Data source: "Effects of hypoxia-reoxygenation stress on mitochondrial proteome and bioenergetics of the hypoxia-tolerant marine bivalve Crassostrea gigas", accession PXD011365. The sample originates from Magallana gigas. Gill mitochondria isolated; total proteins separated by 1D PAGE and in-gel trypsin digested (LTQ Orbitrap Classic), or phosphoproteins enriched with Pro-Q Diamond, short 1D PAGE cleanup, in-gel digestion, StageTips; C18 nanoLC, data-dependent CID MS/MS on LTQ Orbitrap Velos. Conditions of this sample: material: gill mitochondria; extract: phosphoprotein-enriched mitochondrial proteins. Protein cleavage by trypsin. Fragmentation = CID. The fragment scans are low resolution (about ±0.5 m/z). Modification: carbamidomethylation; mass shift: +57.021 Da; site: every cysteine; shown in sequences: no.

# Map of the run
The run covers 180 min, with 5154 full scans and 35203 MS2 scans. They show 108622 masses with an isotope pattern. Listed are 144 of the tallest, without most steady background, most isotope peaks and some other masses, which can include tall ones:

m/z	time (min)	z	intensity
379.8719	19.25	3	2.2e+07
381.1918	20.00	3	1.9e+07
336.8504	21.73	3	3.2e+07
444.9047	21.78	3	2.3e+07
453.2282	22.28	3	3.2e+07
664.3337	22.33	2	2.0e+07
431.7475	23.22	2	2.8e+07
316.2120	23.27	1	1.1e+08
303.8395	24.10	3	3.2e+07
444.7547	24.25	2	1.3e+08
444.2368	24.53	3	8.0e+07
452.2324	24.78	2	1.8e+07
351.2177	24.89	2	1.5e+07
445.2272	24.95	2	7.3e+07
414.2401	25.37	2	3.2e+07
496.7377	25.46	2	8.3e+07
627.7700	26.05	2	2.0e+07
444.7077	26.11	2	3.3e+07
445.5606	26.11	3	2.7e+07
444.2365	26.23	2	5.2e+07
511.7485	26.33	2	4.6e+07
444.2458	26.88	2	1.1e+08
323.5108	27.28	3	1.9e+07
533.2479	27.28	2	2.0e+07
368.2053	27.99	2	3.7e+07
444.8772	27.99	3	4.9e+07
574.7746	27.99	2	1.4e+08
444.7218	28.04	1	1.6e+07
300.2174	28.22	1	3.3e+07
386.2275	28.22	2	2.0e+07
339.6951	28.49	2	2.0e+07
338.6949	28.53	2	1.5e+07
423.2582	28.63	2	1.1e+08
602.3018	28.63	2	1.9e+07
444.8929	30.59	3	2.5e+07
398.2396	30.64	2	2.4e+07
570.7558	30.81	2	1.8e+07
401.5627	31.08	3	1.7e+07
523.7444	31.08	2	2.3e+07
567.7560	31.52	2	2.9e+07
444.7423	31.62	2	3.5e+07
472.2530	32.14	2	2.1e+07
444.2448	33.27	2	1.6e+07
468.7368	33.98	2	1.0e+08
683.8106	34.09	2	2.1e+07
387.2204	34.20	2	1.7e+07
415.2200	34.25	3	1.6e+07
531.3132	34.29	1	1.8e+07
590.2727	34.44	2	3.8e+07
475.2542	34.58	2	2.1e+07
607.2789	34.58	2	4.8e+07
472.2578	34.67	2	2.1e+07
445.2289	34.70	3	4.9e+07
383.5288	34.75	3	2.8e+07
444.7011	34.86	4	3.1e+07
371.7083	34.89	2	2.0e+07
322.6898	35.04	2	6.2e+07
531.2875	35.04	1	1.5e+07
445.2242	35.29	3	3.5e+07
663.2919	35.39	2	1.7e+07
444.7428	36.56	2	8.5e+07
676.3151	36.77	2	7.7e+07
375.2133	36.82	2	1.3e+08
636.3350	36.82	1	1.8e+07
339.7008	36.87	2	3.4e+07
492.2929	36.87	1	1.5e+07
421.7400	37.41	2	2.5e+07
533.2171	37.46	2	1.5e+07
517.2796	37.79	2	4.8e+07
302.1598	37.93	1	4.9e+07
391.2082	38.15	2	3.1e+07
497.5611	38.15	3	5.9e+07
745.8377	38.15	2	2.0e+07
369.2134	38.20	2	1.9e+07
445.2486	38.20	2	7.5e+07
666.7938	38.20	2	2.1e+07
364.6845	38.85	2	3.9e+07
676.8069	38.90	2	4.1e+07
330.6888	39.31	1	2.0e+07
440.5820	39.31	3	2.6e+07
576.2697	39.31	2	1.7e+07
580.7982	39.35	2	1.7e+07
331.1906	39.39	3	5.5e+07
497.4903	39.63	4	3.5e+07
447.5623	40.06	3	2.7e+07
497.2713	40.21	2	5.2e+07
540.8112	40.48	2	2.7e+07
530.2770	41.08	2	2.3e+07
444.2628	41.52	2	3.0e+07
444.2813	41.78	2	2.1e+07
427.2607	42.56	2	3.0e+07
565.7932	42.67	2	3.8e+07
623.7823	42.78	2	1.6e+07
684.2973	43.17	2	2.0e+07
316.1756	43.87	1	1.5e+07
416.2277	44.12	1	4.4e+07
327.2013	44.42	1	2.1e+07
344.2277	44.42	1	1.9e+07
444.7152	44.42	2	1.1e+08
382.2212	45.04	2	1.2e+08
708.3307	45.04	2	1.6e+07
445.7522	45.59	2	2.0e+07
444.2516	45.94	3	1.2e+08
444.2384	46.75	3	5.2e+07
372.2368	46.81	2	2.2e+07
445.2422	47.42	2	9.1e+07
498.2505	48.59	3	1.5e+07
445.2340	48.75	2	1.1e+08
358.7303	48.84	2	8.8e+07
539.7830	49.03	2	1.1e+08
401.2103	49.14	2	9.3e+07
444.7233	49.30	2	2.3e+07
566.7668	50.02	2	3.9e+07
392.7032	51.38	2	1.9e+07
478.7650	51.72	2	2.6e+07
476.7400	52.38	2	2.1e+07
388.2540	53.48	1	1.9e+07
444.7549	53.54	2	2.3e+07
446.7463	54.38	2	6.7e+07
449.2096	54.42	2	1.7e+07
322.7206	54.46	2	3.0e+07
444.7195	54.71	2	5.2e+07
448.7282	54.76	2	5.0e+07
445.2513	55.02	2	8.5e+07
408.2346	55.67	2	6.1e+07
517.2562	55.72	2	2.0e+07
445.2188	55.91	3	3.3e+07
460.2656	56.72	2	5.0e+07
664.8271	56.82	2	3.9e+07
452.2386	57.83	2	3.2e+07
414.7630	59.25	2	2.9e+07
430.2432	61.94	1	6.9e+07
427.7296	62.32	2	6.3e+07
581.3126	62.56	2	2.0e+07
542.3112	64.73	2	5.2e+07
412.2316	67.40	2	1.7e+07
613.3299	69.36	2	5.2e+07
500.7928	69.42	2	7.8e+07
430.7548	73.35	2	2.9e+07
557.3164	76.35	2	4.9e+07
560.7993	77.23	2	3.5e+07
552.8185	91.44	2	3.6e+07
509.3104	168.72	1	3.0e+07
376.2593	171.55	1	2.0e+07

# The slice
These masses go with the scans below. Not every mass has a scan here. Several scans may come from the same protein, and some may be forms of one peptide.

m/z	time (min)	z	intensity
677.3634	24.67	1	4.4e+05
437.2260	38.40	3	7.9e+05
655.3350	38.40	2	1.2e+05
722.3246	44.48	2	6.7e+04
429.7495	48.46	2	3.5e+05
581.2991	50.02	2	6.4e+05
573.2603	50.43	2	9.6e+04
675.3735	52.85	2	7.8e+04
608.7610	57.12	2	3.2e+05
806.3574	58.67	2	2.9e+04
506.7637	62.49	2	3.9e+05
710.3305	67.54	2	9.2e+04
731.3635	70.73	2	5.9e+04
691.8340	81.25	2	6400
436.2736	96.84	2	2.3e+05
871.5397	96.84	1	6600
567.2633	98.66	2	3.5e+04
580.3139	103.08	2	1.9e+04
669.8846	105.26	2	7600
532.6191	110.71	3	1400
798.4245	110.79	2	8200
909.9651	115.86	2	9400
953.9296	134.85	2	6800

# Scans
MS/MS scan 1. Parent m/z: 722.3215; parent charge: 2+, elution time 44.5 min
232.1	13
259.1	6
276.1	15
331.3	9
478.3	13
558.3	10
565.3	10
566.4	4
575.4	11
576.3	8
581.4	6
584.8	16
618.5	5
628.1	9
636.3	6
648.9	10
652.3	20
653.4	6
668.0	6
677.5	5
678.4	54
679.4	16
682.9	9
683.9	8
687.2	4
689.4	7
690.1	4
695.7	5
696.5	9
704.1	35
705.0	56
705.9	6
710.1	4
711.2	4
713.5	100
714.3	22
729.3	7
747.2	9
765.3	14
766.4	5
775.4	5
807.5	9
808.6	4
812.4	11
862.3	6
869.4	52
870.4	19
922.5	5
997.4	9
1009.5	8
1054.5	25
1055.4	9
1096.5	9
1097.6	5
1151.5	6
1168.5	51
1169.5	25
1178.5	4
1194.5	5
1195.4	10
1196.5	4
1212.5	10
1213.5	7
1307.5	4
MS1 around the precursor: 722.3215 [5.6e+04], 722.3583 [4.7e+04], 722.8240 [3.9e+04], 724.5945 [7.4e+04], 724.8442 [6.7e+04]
Matched peaks:
y2+ +GR	232.1
y3+ +V	331.3
y4+ +F	478.3
y5+ +S	565.3
y6+ +S	652.3
y7+ +C	812.4
y8+ +G	869.4
y9+ +Q	997.4
y10+ +G	1054.5
y11+ +N	1168.5
y11++	584.8
y12++ +Q	648.9
b2+ +FQ	276.1
b5+ +NGQ	575.4
b11+	1212.5
y11-NH3+	1151.5
b2-NH3+	259.1
b5-NH3+	558.3
b7-NH3+	775.4
b8-NH3+	862.3
b10-NH3+	1096.5
b11-H2O+	1194.5
b11-NH3+	1195.4
parent-H2O++	713.5
y5+ iso1	566.4
y6+ iso1	653.4
y8+ iso1	870.4
y10+ iso1	1055.4
b10-NH3+ iso1	1097.6
y11+ iso1	1169.5
b11-NH3+ iso1	1196.5
b11+ iso1	1213.5
Candidates:
1. FQNGQGCSSFVGR (99%)

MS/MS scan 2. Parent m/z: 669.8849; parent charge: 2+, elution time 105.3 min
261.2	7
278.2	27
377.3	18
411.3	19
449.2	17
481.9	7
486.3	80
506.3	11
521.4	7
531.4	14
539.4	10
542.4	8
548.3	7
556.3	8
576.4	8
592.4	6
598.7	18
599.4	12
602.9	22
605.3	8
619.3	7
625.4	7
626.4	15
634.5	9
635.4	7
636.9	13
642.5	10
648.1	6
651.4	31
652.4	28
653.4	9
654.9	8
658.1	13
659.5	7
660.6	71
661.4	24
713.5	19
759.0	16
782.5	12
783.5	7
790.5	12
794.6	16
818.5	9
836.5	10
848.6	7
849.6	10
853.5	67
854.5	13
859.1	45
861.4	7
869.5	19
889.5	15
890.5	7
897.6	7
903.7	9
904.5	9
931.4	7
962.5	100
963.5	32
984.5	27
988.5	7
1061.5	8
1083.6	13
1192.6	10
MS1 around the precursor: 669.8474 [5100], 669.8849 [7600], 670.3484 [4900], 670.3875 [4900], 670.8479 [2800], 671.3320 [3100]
Matched peaks:
y4+	486.3
y5+ +I	599.4
y6+ +N	713.5
y8+ +GV	869.5
y9+ +D	984.5
y10+ +V	1083.6
y10++	542.4
y12++ +AI	634.5
b7+	626.4
b9+ +NI	853.5
b12+ +PEL	1192.6
y12-H2O++	625.4
b9-NH3+	836.5
b11-H2O+	1061.5
parent-H2O++	660.6
b9+ iso1	854.5
Candidates:
1. AAIVDGVNIPELK (99%)

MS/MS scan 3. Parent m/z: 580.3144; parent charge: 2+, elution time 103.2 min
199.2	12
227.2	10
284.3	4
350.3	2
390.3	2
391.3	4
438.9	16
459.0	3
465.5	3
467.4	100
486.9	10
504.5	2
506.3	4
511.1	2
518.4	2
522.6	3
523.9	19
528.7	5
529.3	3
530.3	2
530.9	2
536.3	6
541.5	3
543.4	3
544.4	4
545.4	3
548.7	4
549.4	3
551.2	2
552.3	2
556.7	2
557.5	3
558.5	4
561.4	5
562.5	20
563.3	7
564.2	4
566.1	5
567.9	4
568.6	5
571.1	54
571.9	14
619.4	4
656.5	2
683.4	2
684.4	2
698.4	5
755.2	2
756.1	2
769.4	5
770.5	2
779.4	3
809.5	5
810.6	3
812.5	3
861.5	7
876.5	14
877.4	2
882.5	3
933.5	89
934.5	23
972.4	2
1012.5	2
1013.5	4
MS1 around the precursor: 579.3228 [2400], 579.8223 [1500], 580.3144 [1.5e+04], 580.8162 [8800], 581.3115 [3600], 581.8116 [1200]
Matched peaks:
y3+ +IMK	391.3
y4+ +D	506.3
y5+ +L	619.4
y6+ +C	779.4
y7+ +P	876.5
y7++	438.9
y8+ +G	933.5
y8++	467.4
y9++ +L	523.9
b2+ +LL	227.2
b3+ +G	284.3
b5+ +PC	541.5
b7+ +LD	769.4
b8+ +I	882.5
b9+ +M	1013.5
a2+	199.2
parent-H2O++	571.1
b7+ iso1	770.5
y7+ iso1	877.4
y8+ iso1	934.5
Candidates:
1. LLGPCLDIMK (99%)

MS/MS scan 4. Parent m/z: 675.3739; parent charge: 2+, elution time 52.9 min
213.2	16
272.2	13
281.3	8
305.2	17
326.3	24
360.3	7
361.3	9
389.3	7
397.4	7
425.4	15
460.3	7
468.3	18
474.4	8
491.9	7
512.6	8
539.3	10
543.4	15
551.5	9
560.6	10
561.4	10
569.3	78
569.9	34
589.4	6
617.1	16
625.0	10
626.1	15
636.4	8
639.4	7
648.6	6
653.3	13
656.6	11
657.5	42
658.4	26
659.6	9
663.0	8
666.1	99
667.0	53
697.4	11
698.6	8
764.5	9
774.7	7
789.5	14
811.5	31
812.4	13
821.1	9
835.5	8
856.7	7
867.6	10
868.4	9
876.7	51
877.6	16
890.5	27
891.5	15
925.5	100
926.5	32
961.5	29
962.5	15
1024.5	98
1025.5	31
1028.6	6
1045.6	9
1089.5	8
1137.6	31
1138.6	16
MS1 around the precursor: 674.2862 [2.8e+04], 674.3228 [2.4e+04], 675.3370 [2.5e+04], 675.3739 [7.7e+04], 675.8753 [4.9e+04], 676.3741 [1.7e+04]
Matched peaks:
y3+ +SAK	305.2
y4+ +Y	468.3
y5+ +T	569.3
y6+ +Q	697.4
y7+ +N	811.5
y8+ +N	925.5
y9+ +V	1024.5
y10+ +I	1137.6
y11++ +L	626.1
b2+ +VL	213.2
b3+ +I	326.3
b4+ +V	425.4
b5+ +N	539.3
b6+ +N	653.3
b9+ +QTY	1045.6
b6-NH3+	636.4
b7-NH3+	764.5
b9-NH3+	1028.6
a4+	397.4
parent-H2O++	666.1
y7+ iso1	812.4
y8+ iso1	926.5
y9+ iso1	1025.5
y10+ iso1	1138.6
Candidates:
1. VLIVNNQTYSAK (99%)

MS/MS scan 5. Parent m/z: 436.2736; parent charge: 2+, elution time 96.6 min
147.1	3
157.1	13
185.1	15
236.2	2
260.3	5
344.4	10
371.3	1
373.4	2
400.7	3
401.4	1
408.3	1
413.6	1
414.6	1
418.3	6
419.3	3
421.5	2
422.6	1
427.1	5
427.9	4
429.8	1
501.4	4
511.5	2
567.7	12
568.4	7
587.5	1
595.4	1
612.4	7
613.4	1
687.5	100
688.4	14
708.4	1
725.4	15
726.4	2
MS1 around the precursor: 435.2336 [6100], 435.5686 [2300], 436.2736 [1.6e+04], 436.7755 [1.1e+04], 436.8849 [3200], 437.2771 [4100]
Matched peaks:
y1+ +K	147.1
y2+ +I	260.3
y4+ +QL	501.4
y5+ +W	687.5
y5++	344.4
b2+ +AI	185.1
b5+ +WQL	612.4
b6+ +I	725.4
a2+	157.1
b5+ iso1	613.4
y5+ iso1	688.4
b6+ iso1	726.4
Candidates:
1. AIWQLIK (99%)

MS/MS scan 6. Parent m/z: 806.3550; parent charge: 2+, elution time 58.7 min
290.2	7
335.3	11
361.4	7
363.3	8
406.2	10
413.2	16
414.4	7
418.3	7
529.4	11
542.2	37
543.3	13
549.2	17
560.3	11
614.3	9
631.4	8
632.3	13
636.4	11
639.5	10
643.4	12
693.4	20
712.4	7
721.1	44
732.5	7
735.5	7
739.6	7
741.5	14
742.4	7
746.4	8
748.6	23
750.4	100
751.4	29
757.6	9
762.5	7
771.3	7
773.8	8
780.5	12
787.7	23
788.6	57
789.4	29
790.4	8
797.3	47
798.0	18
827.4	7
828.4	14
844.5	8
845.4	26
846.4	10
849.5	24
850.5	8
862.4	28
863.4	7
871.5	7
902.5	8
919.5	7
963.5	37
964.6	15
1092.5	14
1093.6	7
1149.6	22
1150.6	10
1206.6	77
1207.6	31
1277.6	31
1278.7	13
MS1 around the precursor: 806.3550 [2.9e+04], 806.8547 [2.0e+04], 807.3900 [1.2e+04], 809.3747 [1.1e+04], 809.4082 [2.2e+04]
Matched peaks:
y3+ +TDK	363.3
y4+ +W	549.2
y5+ +S	636.4
y6+ +G	693.4
y7+ +G	750.4
y8+ +V	849.5
y9+ +N	963.5
y10+ +E	1092.5
y11+ +G	1149.6
y12+ +G	1206.6
y13+ +A	1277.6
y13++	639.5
y14++ +Y	721.1
b3+ +GNY	335.3
b4+ +A	406.2
b9+	862.4
b10+ +G	919.5
y7-H2O+	732.5
b7-H2O+	631.4
b7-NH3+	632.3
b8-NH3+	746.4
b9-H2O+	844.5
b9-NH3+	845.4
b10-NH3+	902.5
parent-H2O++	797.3
y7+ iso1	751.4
b9-NH3+ iso1	846.4
y8+ iso1	850.5
b9+ iso1	863.4
y9+ iso1	964.6
y10+ iso1	1093.6
y11+ iso1	1150.6
y12+ iso1	1207.6
y13+ iso1	1278.7
Candidates:
1. GNYAGGENVGGSWTDK (99%)

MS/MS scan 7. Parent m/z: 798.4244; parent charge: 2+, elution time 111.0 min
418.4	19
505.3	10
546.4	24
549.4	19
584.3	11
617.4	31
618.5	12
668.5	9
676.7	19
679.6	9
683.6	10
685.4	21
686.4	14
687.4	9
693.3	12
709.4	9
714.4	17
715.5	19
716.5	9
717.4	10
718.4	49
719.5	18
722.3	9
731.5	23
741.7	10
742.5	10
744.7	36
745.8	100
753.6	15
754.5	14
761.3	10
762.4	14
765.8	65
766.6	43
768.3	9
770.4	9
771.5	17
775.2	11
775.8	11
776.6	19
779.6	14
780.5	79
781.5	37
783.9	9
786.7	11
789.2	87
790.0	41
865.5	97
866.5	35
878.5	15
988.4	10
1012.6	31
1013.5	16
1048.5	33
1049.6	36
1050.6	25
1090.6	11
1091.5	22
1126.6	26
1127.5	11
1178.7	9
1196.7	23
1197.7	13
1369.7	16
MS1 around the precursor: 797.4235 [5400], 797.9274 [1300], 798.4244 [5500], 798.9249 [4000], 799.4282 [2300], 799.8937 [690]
Matched peaks:
y4+	418.4
y5+ +Q	546.4
y6+ +A	617.4
y7+ +T	718.4
y8+ +F	865.5
y9+ +F	1012.6
y10+ +N	1126.6
y12+ +DQ	1369.7
y12++	685.4
b5+	584.3
b6+ +F	731.5
b7+ +F	878.5
b10+ +TAQ	1178.7
b6-NH3+	714.4
parent-H2O++	789.2
y6+ iso1	618.5
y7+ iso1	719.5
y8+ iso1	866.5
y9+ iso1	1013.5
y10+ iso1	1127.5
Candidates:
1. LLDQNFFTAQGTIK (99%)

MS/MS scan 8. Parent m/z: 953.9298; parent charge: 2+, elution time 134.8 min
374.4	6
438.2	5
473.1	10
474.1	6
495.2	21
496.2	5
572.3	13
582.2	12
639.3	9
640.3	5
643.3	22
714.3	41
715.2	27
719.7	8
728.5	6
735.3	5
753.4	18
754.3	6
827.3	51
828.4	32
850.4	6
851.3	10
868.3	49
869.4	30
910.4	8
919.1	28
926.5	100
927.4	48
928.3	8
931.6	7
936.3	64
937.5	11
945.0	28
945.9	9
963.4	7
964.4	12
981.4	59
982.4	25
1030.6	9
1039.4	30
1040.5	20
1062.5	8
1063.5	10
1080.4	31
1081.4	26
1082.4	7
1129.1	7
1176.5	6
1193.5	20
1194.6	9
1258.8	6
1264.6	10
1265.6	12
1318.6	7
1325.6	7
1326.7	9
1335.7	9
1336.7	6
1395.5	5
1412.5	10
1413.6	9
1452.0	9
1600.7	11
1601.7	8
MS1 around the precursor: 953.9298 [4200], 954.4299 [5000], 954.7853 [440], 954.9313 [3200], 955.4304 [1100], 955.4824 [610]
Matched peaks:
y3+ +MCK	438.2
y4+ +G	495.2
y5+ +S	582.2
y6+ +G	639.3
y7+ +N	753.4
y8+ +D	868.3
y9+ +I	981.4
y10+ +V	1080.4
y11+ +L	1193.5
y12+ +A	1264.6
y13+ +A	1335.7
b4+	473.1
b5+ +V	572.3
b6+ +A	643.3
b7+ +A	714.3
b8+ +L	827.3
b9+ +V	926.5
b10+ +I	1039.4
b13+ +DNG	1325.6
b16+ +SGM	1600.7
y7-H2O+	735.3
y8-H2O+	850.4
y8-NH3+	851.3
y9-H2O+	963.4
y9-NH3+	964.4
y10-H2O+	1062.5
y10-NH3+	1063.5
y11-NH3+	1176.5
y13-NH3+	1318.6
b14-NH3+	1395.5
parent-H2O++	945.0
y4+ iso1	496.2
y7+ iso1	754.3
b8+ iso1	828.4
y8+ iso1	869.4
b9+ iso1	927.4
y9+ iso1	982.4
b10+ iso1	1040.5
y10+ iso1	1081.4
y11+ iso1	1194.6
y13+ iso1	1336.7
b16+ iso1	1601.7
Candidates:
1. [Acetyl]-GEEDVAALVIDNGSGMCK (99%)

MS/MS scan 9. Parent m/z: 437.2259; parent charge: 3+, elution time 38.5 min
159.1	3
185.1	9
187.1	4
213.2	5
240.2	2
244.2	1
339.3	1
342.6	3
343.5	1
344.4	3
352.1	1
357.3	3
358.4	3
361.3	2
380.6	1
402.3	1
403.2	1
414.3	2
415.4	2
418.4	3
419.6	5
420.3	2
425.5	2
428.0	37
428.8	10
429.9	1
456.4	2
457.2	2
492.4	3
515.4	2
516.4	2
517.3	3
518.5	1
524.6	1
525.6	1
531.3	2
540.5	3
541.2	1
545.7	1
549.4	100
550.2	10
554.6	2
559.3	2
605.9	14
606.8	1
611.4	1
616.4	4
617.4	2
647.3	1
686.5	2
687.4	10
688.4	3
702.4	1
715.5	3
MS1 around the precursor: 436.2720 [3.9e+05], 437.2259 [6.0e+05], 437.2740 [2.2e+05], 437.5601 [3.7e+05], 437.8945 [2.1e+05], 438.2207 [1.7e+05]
Matched peaks:
y6++	361.3
y8++ +FD	492.4
y9++ +N	549.4
y10++ +I	605.9
b2+ +VI	213.2
a2+	185.1
Candidates:
1. VINFDESTEKK (99%)

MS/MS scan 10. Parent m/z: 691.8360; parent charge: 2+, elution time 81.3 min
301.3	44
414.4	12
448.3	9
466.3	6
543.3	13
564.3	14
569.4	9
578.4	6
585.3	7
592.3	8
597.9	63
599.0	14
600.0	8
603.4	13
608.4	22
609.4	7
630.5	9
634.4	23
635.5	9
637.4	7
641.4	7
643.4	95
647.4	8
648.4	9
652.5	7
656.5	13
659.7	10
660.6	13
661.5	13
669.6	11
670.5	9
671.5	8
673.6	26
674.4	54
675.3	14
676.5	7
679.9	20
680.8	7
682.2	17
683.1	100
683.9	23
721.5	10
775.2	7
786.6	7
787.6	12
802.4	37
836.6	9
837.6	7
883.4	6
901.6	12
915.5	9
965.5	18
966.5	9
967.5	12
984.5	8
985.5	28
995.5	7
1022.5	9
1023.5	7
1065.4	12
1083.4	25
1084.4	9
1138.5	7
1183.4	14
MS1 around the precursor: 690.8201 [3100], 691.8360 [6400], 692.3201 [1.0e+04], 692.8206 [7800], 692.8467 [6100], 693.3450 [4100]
Matched peaks:
y4+	448.3
y5+ +C	608.4
y6+ +I	721.5
y8+ +PF	965.5
y10++ +N[Deamidated]G	569.4
y11++ +G	597.9
y12++ +S	641.4
b8+	775.2
y9+ or b10+	1022.5
parent-H2O++	683.1
y5+ iso1	609.4
y8+ iso1	966.5
Candidates:
1. TSGN[Deamidated]GPFICSITK (90%)

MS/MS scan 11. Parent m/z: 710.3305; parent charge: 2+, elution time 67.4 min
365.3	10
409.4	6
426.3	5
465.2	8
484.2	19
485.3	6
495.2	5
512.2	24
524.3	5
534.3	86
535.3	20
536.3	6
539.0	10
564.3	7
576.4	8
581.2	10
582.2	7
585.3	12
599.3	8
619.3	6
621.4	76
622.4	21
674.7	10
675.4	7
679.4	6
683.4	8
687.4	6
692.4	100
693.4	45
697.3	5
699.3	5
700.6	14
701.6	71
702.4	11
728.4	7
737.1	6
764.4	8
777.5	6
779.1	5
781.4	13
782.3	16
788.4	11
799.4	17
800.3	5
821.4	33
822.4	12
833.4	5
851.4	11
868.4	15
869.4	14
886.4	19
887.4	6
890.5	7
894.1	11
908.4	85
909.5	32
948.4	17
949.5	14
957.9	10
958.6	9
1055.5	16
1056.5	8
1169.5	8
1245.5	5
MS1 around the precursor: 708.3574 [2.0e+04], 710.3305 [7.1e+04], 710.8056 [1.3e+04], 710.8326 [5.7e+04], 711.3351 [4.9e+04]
Matched peaks:
y4+	534.3
y5+ +S	621.4
y6+ +A	692.4
y7+ +E	821.4
y8+ +S	908.4
y9+ +F	1055.5
y10+ +N	1169.5
y10++	585.3
b3+ +YSN	365.3
b4+ +F	512.2
b5+ +S	599.3
b6+ +E	728.4
b7+ +A	799.4
b8+ +S	886.4
b11+ +PYV	1245.5
y6-NH3+	675.4
y8-H2O+	890.5
b4-NH3+	495.2
b5-H2O+	581.2
b7-H2O+	781.4
b7-NH3+	782.3
b8-H2O+	868.4
a4+	484.2
parent-H2O++	701.6
y4+ iso1	535.3
y5+ iso1	622.4
y6+ iso1	693.4
b7+ iso1	800.3
y7+ iso1	822.4
b8+ iso1	887.4
y8+ iso1	909.5
y9+ iso1	1056.5
Candidates:
1. YSNFSEASPYVR (99%)

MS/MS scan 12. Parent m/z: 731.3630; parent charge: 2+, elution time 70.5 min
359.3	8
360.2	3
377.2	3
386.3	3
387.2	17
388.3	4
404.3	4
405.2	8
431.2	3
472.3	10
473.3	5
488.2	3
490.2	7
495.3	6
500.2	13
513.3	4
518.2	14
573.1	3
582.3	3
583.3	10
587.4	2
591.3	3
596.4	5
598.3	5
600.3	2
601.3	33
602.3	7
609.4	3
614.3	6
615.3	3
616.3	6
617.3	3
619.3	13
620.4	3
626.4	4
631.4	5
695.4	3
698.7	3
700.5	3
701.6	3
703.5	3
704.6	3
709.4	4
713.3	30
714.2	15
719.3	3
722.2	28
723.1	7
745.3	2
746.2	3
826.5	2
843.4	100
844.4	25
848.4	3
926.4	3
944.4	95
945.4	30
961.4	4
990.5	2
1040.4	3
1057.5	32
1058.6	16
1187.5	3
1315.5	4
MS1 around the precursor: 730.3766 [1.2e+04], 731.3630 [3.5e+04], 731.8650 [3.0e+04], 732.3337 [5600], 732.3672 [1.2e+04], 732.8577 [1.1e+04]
Matched peaks:
y3+ +EQK	404.3
y5+ +NV	617.3
y7+ +PE	843.4
y8+ +T	944.4
y9+ +I	1057.5
y11++ +GF	631.4
b4+	405.2
b5+ +I	518.2
b6+ +T	619.3
b11+	1187.5
b12+ +Q	1315.5
y5-NH3+	600.3
y7-NH3+	826.5
y8-H2O+	926.4
b5-H2O+	500.2
b6-H2O+	601.3
a4+	377.2
a5+	490.2
a6+	591.3
y3-NH3+ or b4-H2O+	387.2
parent-H2O++	722.2
b6-H2O+ iso1	602.3
b6+ iso1	620.4
y7+ iso1	844.4
y8+ iso1	945.4
Candidates:
1. EAGFITPENVEQK (99%)

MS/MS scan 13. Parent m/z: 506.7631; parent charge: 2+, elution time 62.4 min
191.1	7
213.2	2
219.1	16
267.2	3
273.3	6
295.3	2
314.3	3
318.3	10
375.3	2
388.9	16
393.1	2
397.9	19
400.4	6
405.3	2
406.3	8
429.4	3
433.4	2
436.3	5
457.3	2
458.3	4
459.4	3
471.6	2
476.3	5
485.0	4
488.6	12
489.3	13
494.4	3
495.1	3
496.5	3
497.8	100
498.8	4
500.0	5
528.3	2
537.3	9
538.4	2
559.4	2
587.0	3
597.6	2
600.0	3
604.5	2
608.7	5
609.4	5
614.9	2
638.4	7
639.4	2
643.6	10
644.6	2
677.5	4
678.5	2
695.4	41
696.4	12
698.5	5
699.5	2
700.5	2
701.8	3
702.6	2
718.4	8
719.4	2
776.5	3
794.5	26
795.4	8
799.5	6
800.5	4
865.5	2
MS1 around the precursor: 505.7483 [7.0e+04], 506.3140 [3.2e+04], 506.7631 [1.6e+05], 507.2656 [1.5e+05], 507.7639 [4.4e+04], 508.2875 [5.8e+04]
Matched peaks:
y3+ +FNR	436.3
y4+ +T	537.3
y5+ +T	638.4
y6+ +G	695.4
y7+ +V	794.5
y7++	397.9
y8+ +A	865.5
b2+ +FA	219.1
b3+ +V	318.3
b4+ +G	375.3
b5+ +T	476.3
y6-H2O+	677.5
y7-H2O+	776.5
y7-H2O++	388.9
b5-H2O+	458.3
b6-H2O+	559.4
a2+	191.1
parent-H2O++	497.8
y4+ iso1	538.4
y5+ iso1	639.4
y6-H2O+ iso1	678.5
y6+ iso1	696.4
y7+ iso1	795.4
Candidates:
1. FAVGTTFNR (99%)

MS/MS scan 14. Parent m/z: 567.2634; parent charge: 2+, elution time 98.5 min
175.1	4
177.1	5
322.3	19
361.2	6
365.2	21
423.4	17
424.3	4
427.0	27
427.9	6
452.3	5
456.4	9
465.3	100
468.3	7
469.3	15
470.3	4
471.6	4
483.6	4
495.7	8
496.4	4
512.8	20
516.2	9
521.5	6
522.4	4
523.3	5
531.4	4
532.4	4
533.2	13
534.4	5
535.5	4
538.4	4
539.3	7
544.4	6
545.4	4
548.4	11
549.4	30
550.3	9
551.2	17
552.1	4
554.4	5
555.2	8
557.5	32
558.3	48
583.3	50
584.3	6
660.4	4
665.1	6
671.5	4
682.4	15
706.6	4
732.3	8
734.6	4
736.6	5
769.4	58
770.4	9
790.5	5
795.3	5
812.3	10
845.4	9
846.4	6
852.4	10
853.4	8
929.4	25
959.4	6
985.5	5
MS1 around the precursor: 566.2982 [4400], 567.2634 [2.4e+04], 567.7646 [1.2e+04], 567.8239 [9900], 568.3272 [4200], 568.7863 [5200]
Matched peaks:
y1+ +R	175.1
y2+ +F	322.3
y3+ +F	469.3
y4+ +N	583.3
y5+ +V	682.4
y6+ +S	769.4
y7+ +C	929.4
y7++	465.3
b3+ +GFC	365.2
b5+ +SV	551.2
b6+ +N	665.1
b7+ +F	812.3
b8+ +F	959.4
y7-H2O++	456.4
b5-H2O+	533.2
b7-NH3+	795.3
a2+	177.1
a5+	523.3
parent-H2O++	558.3
y3+ iso1	470.3
b5-H2O+ iso1	534.4
b5+ iso1	552.1
y4+ iso1	584.3
y6+ iso1	770.4
Candidates:
1. GFCSVNFFR (99%)

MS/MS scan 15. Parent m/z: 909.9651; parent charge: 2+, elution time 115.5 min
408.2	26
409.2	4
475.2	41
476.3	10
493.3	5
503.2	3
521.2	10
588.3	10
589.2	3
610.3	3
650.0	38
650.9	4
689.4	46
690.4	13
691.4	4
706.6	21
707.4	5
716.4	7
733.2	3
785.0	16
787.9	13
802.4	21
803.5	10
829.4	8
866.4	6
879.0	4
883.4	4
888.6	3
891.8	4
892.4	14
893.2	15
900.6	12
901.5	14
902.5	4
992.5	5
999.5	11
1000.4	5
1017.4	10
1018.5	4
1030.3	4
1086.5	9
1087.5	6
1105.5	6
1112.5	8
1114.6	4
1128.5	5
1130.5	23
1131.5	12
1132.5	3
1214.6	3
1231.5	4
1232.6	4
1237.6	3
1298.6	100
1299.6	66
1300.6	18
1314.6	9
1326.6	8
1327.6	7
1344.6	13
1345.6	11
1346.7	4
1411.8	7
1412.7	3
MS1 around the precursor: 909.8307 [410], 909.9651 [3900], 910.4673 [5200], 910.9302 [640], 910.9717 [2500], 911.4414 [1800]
Matched peaks:
y4+	475.2
y5+ +I	588.3
y6+ +T	689.4
y7+ +I	802.4
y8+ +V	901.5
y10+ +GR	1114.6
y12+ +PD	1326.6
y14++ +EL	785.0
y15++ +Y	866.4
b4+	493.3
b9+	1017.4
b10+ +I	1130.5
b11+ +T	1231.5
b12+ +I	1344.6
y8-H2O+	883.4
b9-H2O+	999.5
b10-H2O+	1112.5
b11-NH3+	1214.6
y4+ iso1	476.3
y5+ iso1	589.2
y6+ iso1	690.4
y7+ iso1	803.5
y8+ iso1	902.5
b9+ iso1	1018.5
b10+ iso1	1131.5
b12+ iso1	1345.6
Candidates:
1. SYELPDGRVITIGNER (90%)

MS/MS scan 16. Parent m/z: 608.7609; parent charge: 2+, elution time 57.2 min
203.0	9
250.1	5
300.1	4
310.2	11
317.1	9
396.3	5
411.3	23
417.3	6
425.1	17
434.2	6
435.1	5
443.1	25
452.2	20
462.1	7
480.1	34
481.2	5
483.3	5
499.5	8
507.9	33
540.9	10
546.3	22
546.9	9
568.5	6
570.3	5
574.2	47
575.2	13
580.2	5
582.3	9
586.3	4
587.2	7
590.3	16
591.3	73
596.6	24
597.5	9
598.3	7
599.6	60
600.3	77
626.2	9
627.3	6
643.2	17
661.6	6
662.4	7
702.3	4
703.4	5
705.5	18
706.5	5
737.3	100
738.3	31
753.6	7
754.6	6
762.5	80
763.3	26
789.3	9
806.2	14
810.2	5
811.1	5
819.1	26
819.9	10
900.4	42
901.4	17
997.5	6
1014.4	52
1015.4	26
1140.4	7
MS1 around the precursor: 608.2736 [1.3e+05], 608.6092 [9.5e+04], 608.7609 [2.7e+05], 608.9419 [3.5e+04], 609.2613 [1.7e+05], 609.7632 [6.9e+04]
Matched peaks:
y2+ +YK	310.2
y3+ +T	411.3
y4+ +Y	574.2
y5+ +Y	737.3
y6+ +Y	900.4
y7+ +N	1014.4
y7++	507.9
b2+ +SD	203.0
b3+ +N	317.1
b4+ +Y	480.1
b5+ +Y	643.2
b6+ +Y	806.2
y7-NH3+	997.5
b3-NH3+	300.1
b4-H2O+	462.1
b5-NH3+	626.2
b6-NH3+	789.3
parent-H2O++	599.6
b4+ iso1	481.2
y4+ iso1	575.2
y5+ iso1	738.3
y6+ iso1	901.4
y7+ iso1	1015.4
Candidates:
1. SDNYYYTYK (99%)

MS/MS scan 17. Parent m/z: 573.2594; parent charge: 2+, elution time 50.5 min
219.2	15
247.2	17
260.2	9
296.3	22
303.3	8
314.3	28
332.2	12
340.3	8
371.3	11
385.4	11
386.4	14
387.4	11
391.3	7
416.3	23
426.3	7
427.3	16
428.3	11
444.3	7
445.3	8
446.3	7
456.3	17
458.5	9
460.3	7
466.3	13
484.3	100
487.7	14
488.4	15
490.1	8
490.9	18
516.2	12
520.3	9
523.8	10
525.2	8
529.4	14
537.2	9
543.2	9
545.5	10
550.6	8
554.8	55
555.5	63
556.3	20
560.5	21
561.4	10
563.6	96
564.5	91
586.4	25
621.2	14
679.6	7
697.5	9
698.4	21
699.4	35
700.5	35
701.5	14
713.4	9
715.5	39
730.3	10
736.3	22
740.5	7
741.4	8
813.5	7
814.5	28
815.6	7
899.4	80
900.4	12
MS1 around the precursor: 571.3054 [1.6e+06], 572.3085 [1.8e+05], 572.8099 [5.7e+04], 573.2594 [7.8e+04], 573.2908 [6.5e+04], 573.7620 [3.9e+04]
Matched peaks:
y3+ +SER	391.3
y4+ +E	520.3
y5+ +T	621.2
y6+ +D	736.3
y7+ +Y	899.4
y8++ +F	523.8
b2+ +VF	247.2
b4+ +YD	525.2
a2+	219.2
y7+ iso1	900.4
Candidates:
1. VFYDTESER (99%)

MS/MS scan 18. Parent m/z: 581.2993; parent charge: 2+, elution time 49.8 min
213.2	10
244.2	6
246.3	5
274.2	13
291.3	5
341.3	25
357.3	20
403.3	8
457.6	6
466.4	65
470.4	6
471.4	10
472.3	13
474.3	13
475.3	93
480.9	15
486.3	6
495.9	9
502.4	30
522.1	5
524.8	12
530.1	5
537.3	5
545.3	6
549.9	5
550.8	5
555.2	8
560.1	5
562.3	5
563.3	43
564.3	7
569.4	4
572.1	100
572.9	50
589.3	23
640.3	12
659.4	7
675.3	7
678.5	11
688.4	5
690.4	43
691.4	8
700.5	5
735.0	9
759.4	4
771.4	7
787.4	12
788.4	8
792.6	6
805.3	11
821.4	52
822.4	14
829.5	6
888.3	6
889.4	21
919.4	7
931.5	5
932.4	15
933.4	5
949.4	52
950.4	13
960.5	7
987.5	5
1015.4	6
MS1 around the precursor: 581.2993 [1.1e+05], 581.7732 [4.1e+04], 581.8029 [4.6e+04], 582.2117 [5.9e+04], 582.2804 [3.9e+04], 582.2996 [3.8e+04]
Matched peaks:
y2+ +VR	274.2
y3+ +E	403.3
y4+ +A	474.3
y5+ +D	589.3
y6+ +T	690.4
y7+ +M	821.4
y8+ +Q	949.4
y8++	475.3
y9++ +V	524.8
b2+ +IV	213.2
b3+ +Q	341.3
b4+ +M	472.3
b6+ +TD	688.4
b7+ +A	759.4
b9+ +EV	987.5
y8-H2O+	931.5
y8-NH3+	932.4
y8-H2O++	466.4
parent-H2O++	572.1
y6+ iso1	691.4
y7+ iso1	822.4
y8-NH3+ iso1	933.4
y8+ iso1	950.4
Candidates:
1. IVQMTDAEVR (99%)

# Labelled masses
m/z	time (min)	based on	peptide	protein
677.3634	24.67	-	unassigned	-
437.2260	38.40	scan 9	VINFDESTEKK	Small ribosomal subunit protein mS26 (A0A8W8IL67)
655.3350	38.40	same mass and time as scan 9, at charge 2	VINFDESTEKK	Small ribosomal subunit protein mS26 (A0A8W8IL67)
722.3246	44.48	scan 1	FQNGQGCSSFVGR	Metalloendopeptidase (A0A8W8K9S0)
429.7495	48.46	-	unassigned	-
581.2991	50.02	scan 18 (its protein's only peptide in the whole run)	IVQMTDAEVR	Serine/threonine-protein phosphatase (K1QB83) (rests on one peptide)
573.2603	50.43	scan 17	VFYDTESER	LFRF-amide receptor (A0A2S1TXR1)
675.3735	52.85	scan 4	VLIVNNQTYSAK	Caspase family p20 domain-containing protein (A0A8W8KUK1)
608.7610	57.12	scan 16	SDNYYYTYK	Uncharacterized protein (A0A8W8IGZ7)
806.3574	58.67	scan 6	GNYAGGENVGGSWTDK	Arpin (K1Q425)
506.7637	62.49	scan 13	FAVGTTFNR	EF-hand domain-containing protein (A0A8W8JXS6)
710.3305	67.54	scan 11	YSNFSEASPYVR	EF-hand domain-containing protein (A0A8W8JXS6)
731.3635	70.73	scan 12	EAGFITPENVEQK	Small ribosomal subunit protein mS26 (A0A8W8IL67)
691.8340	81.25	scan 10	TSGN[Deamidated]GPFICSITK	Arpin (K1Q425)
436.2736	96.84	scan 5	AIWQLIK	Small ribosomal subunit protein mS26 (A0A8W8IL67)
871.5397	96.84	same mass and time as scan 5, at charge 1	AIWQLIK	Small ribosomal subunit protein mS26 (A0A8W8IL67)
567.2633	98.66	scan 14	GFCSVNFFR	Metalloendopeptidase (A0A8W8K9S0)
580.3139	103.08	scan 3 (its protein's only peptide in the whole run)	LLGPCLDIMK	cAMP-dependent protein kinase type II regulatory subunit (K1PIL3) (rests on one peptide)
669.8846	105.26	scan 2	AAIVDGVNIPELK	Lysophosphatidic acid phosphatase type 6 (A0A8W8P0T4)
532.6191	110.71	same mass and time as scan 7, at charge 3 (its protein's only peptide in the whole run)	LLDQNFFTAQGTIK	Sema domain-containing protein (A0A8W8LR78) (rests on one peptide)
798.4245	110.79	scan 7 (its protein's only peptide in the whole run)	LLDQNFFTAQGTIK	Sema domain-containing protein (A0A8W8LR78) (rests on one peptide)
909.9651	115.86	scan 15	SYELPDGRVITIGNER	a variant or close relative of Actin (O17320)
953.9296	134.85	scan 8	[Acetyl]-GEEDVAALVIDNGSGMCK	a variant or close relative of Actin (O17320)

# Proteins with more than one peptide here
- Scans 1 and 14: 2 peptides of Metalloendopeptidase (A0A8W8K9S0, Magallana gigas). These scans cover residues 153-165 and 399-407 of its 458 residues.
- Scans 5, 9 and 12: 3 peptides of Small ribosomal subunit protein mS26 (A0A8W8IL67, Magallana gigas). These scans cover residues 75-81, 166-178 and 200-210 of its 212 residues.
- Scans 6 and 10: 2 peptides of Arpin (CGI_10001567, K1Q425, Magallana gigas). These scans cover residues 171-183 and 192-207 of its 240 residues.
- Scans 8 and 15: 2 peptides of Actin (O17320, Magallana gigas) or of its close relatives.
- Scans 11 and 13: 2 peptides of EF-hand domain-containing protein (A0A8W8JXS6, Magallana gigas). These scans cover residues 164-175 and 602-610 of its 1290 residues.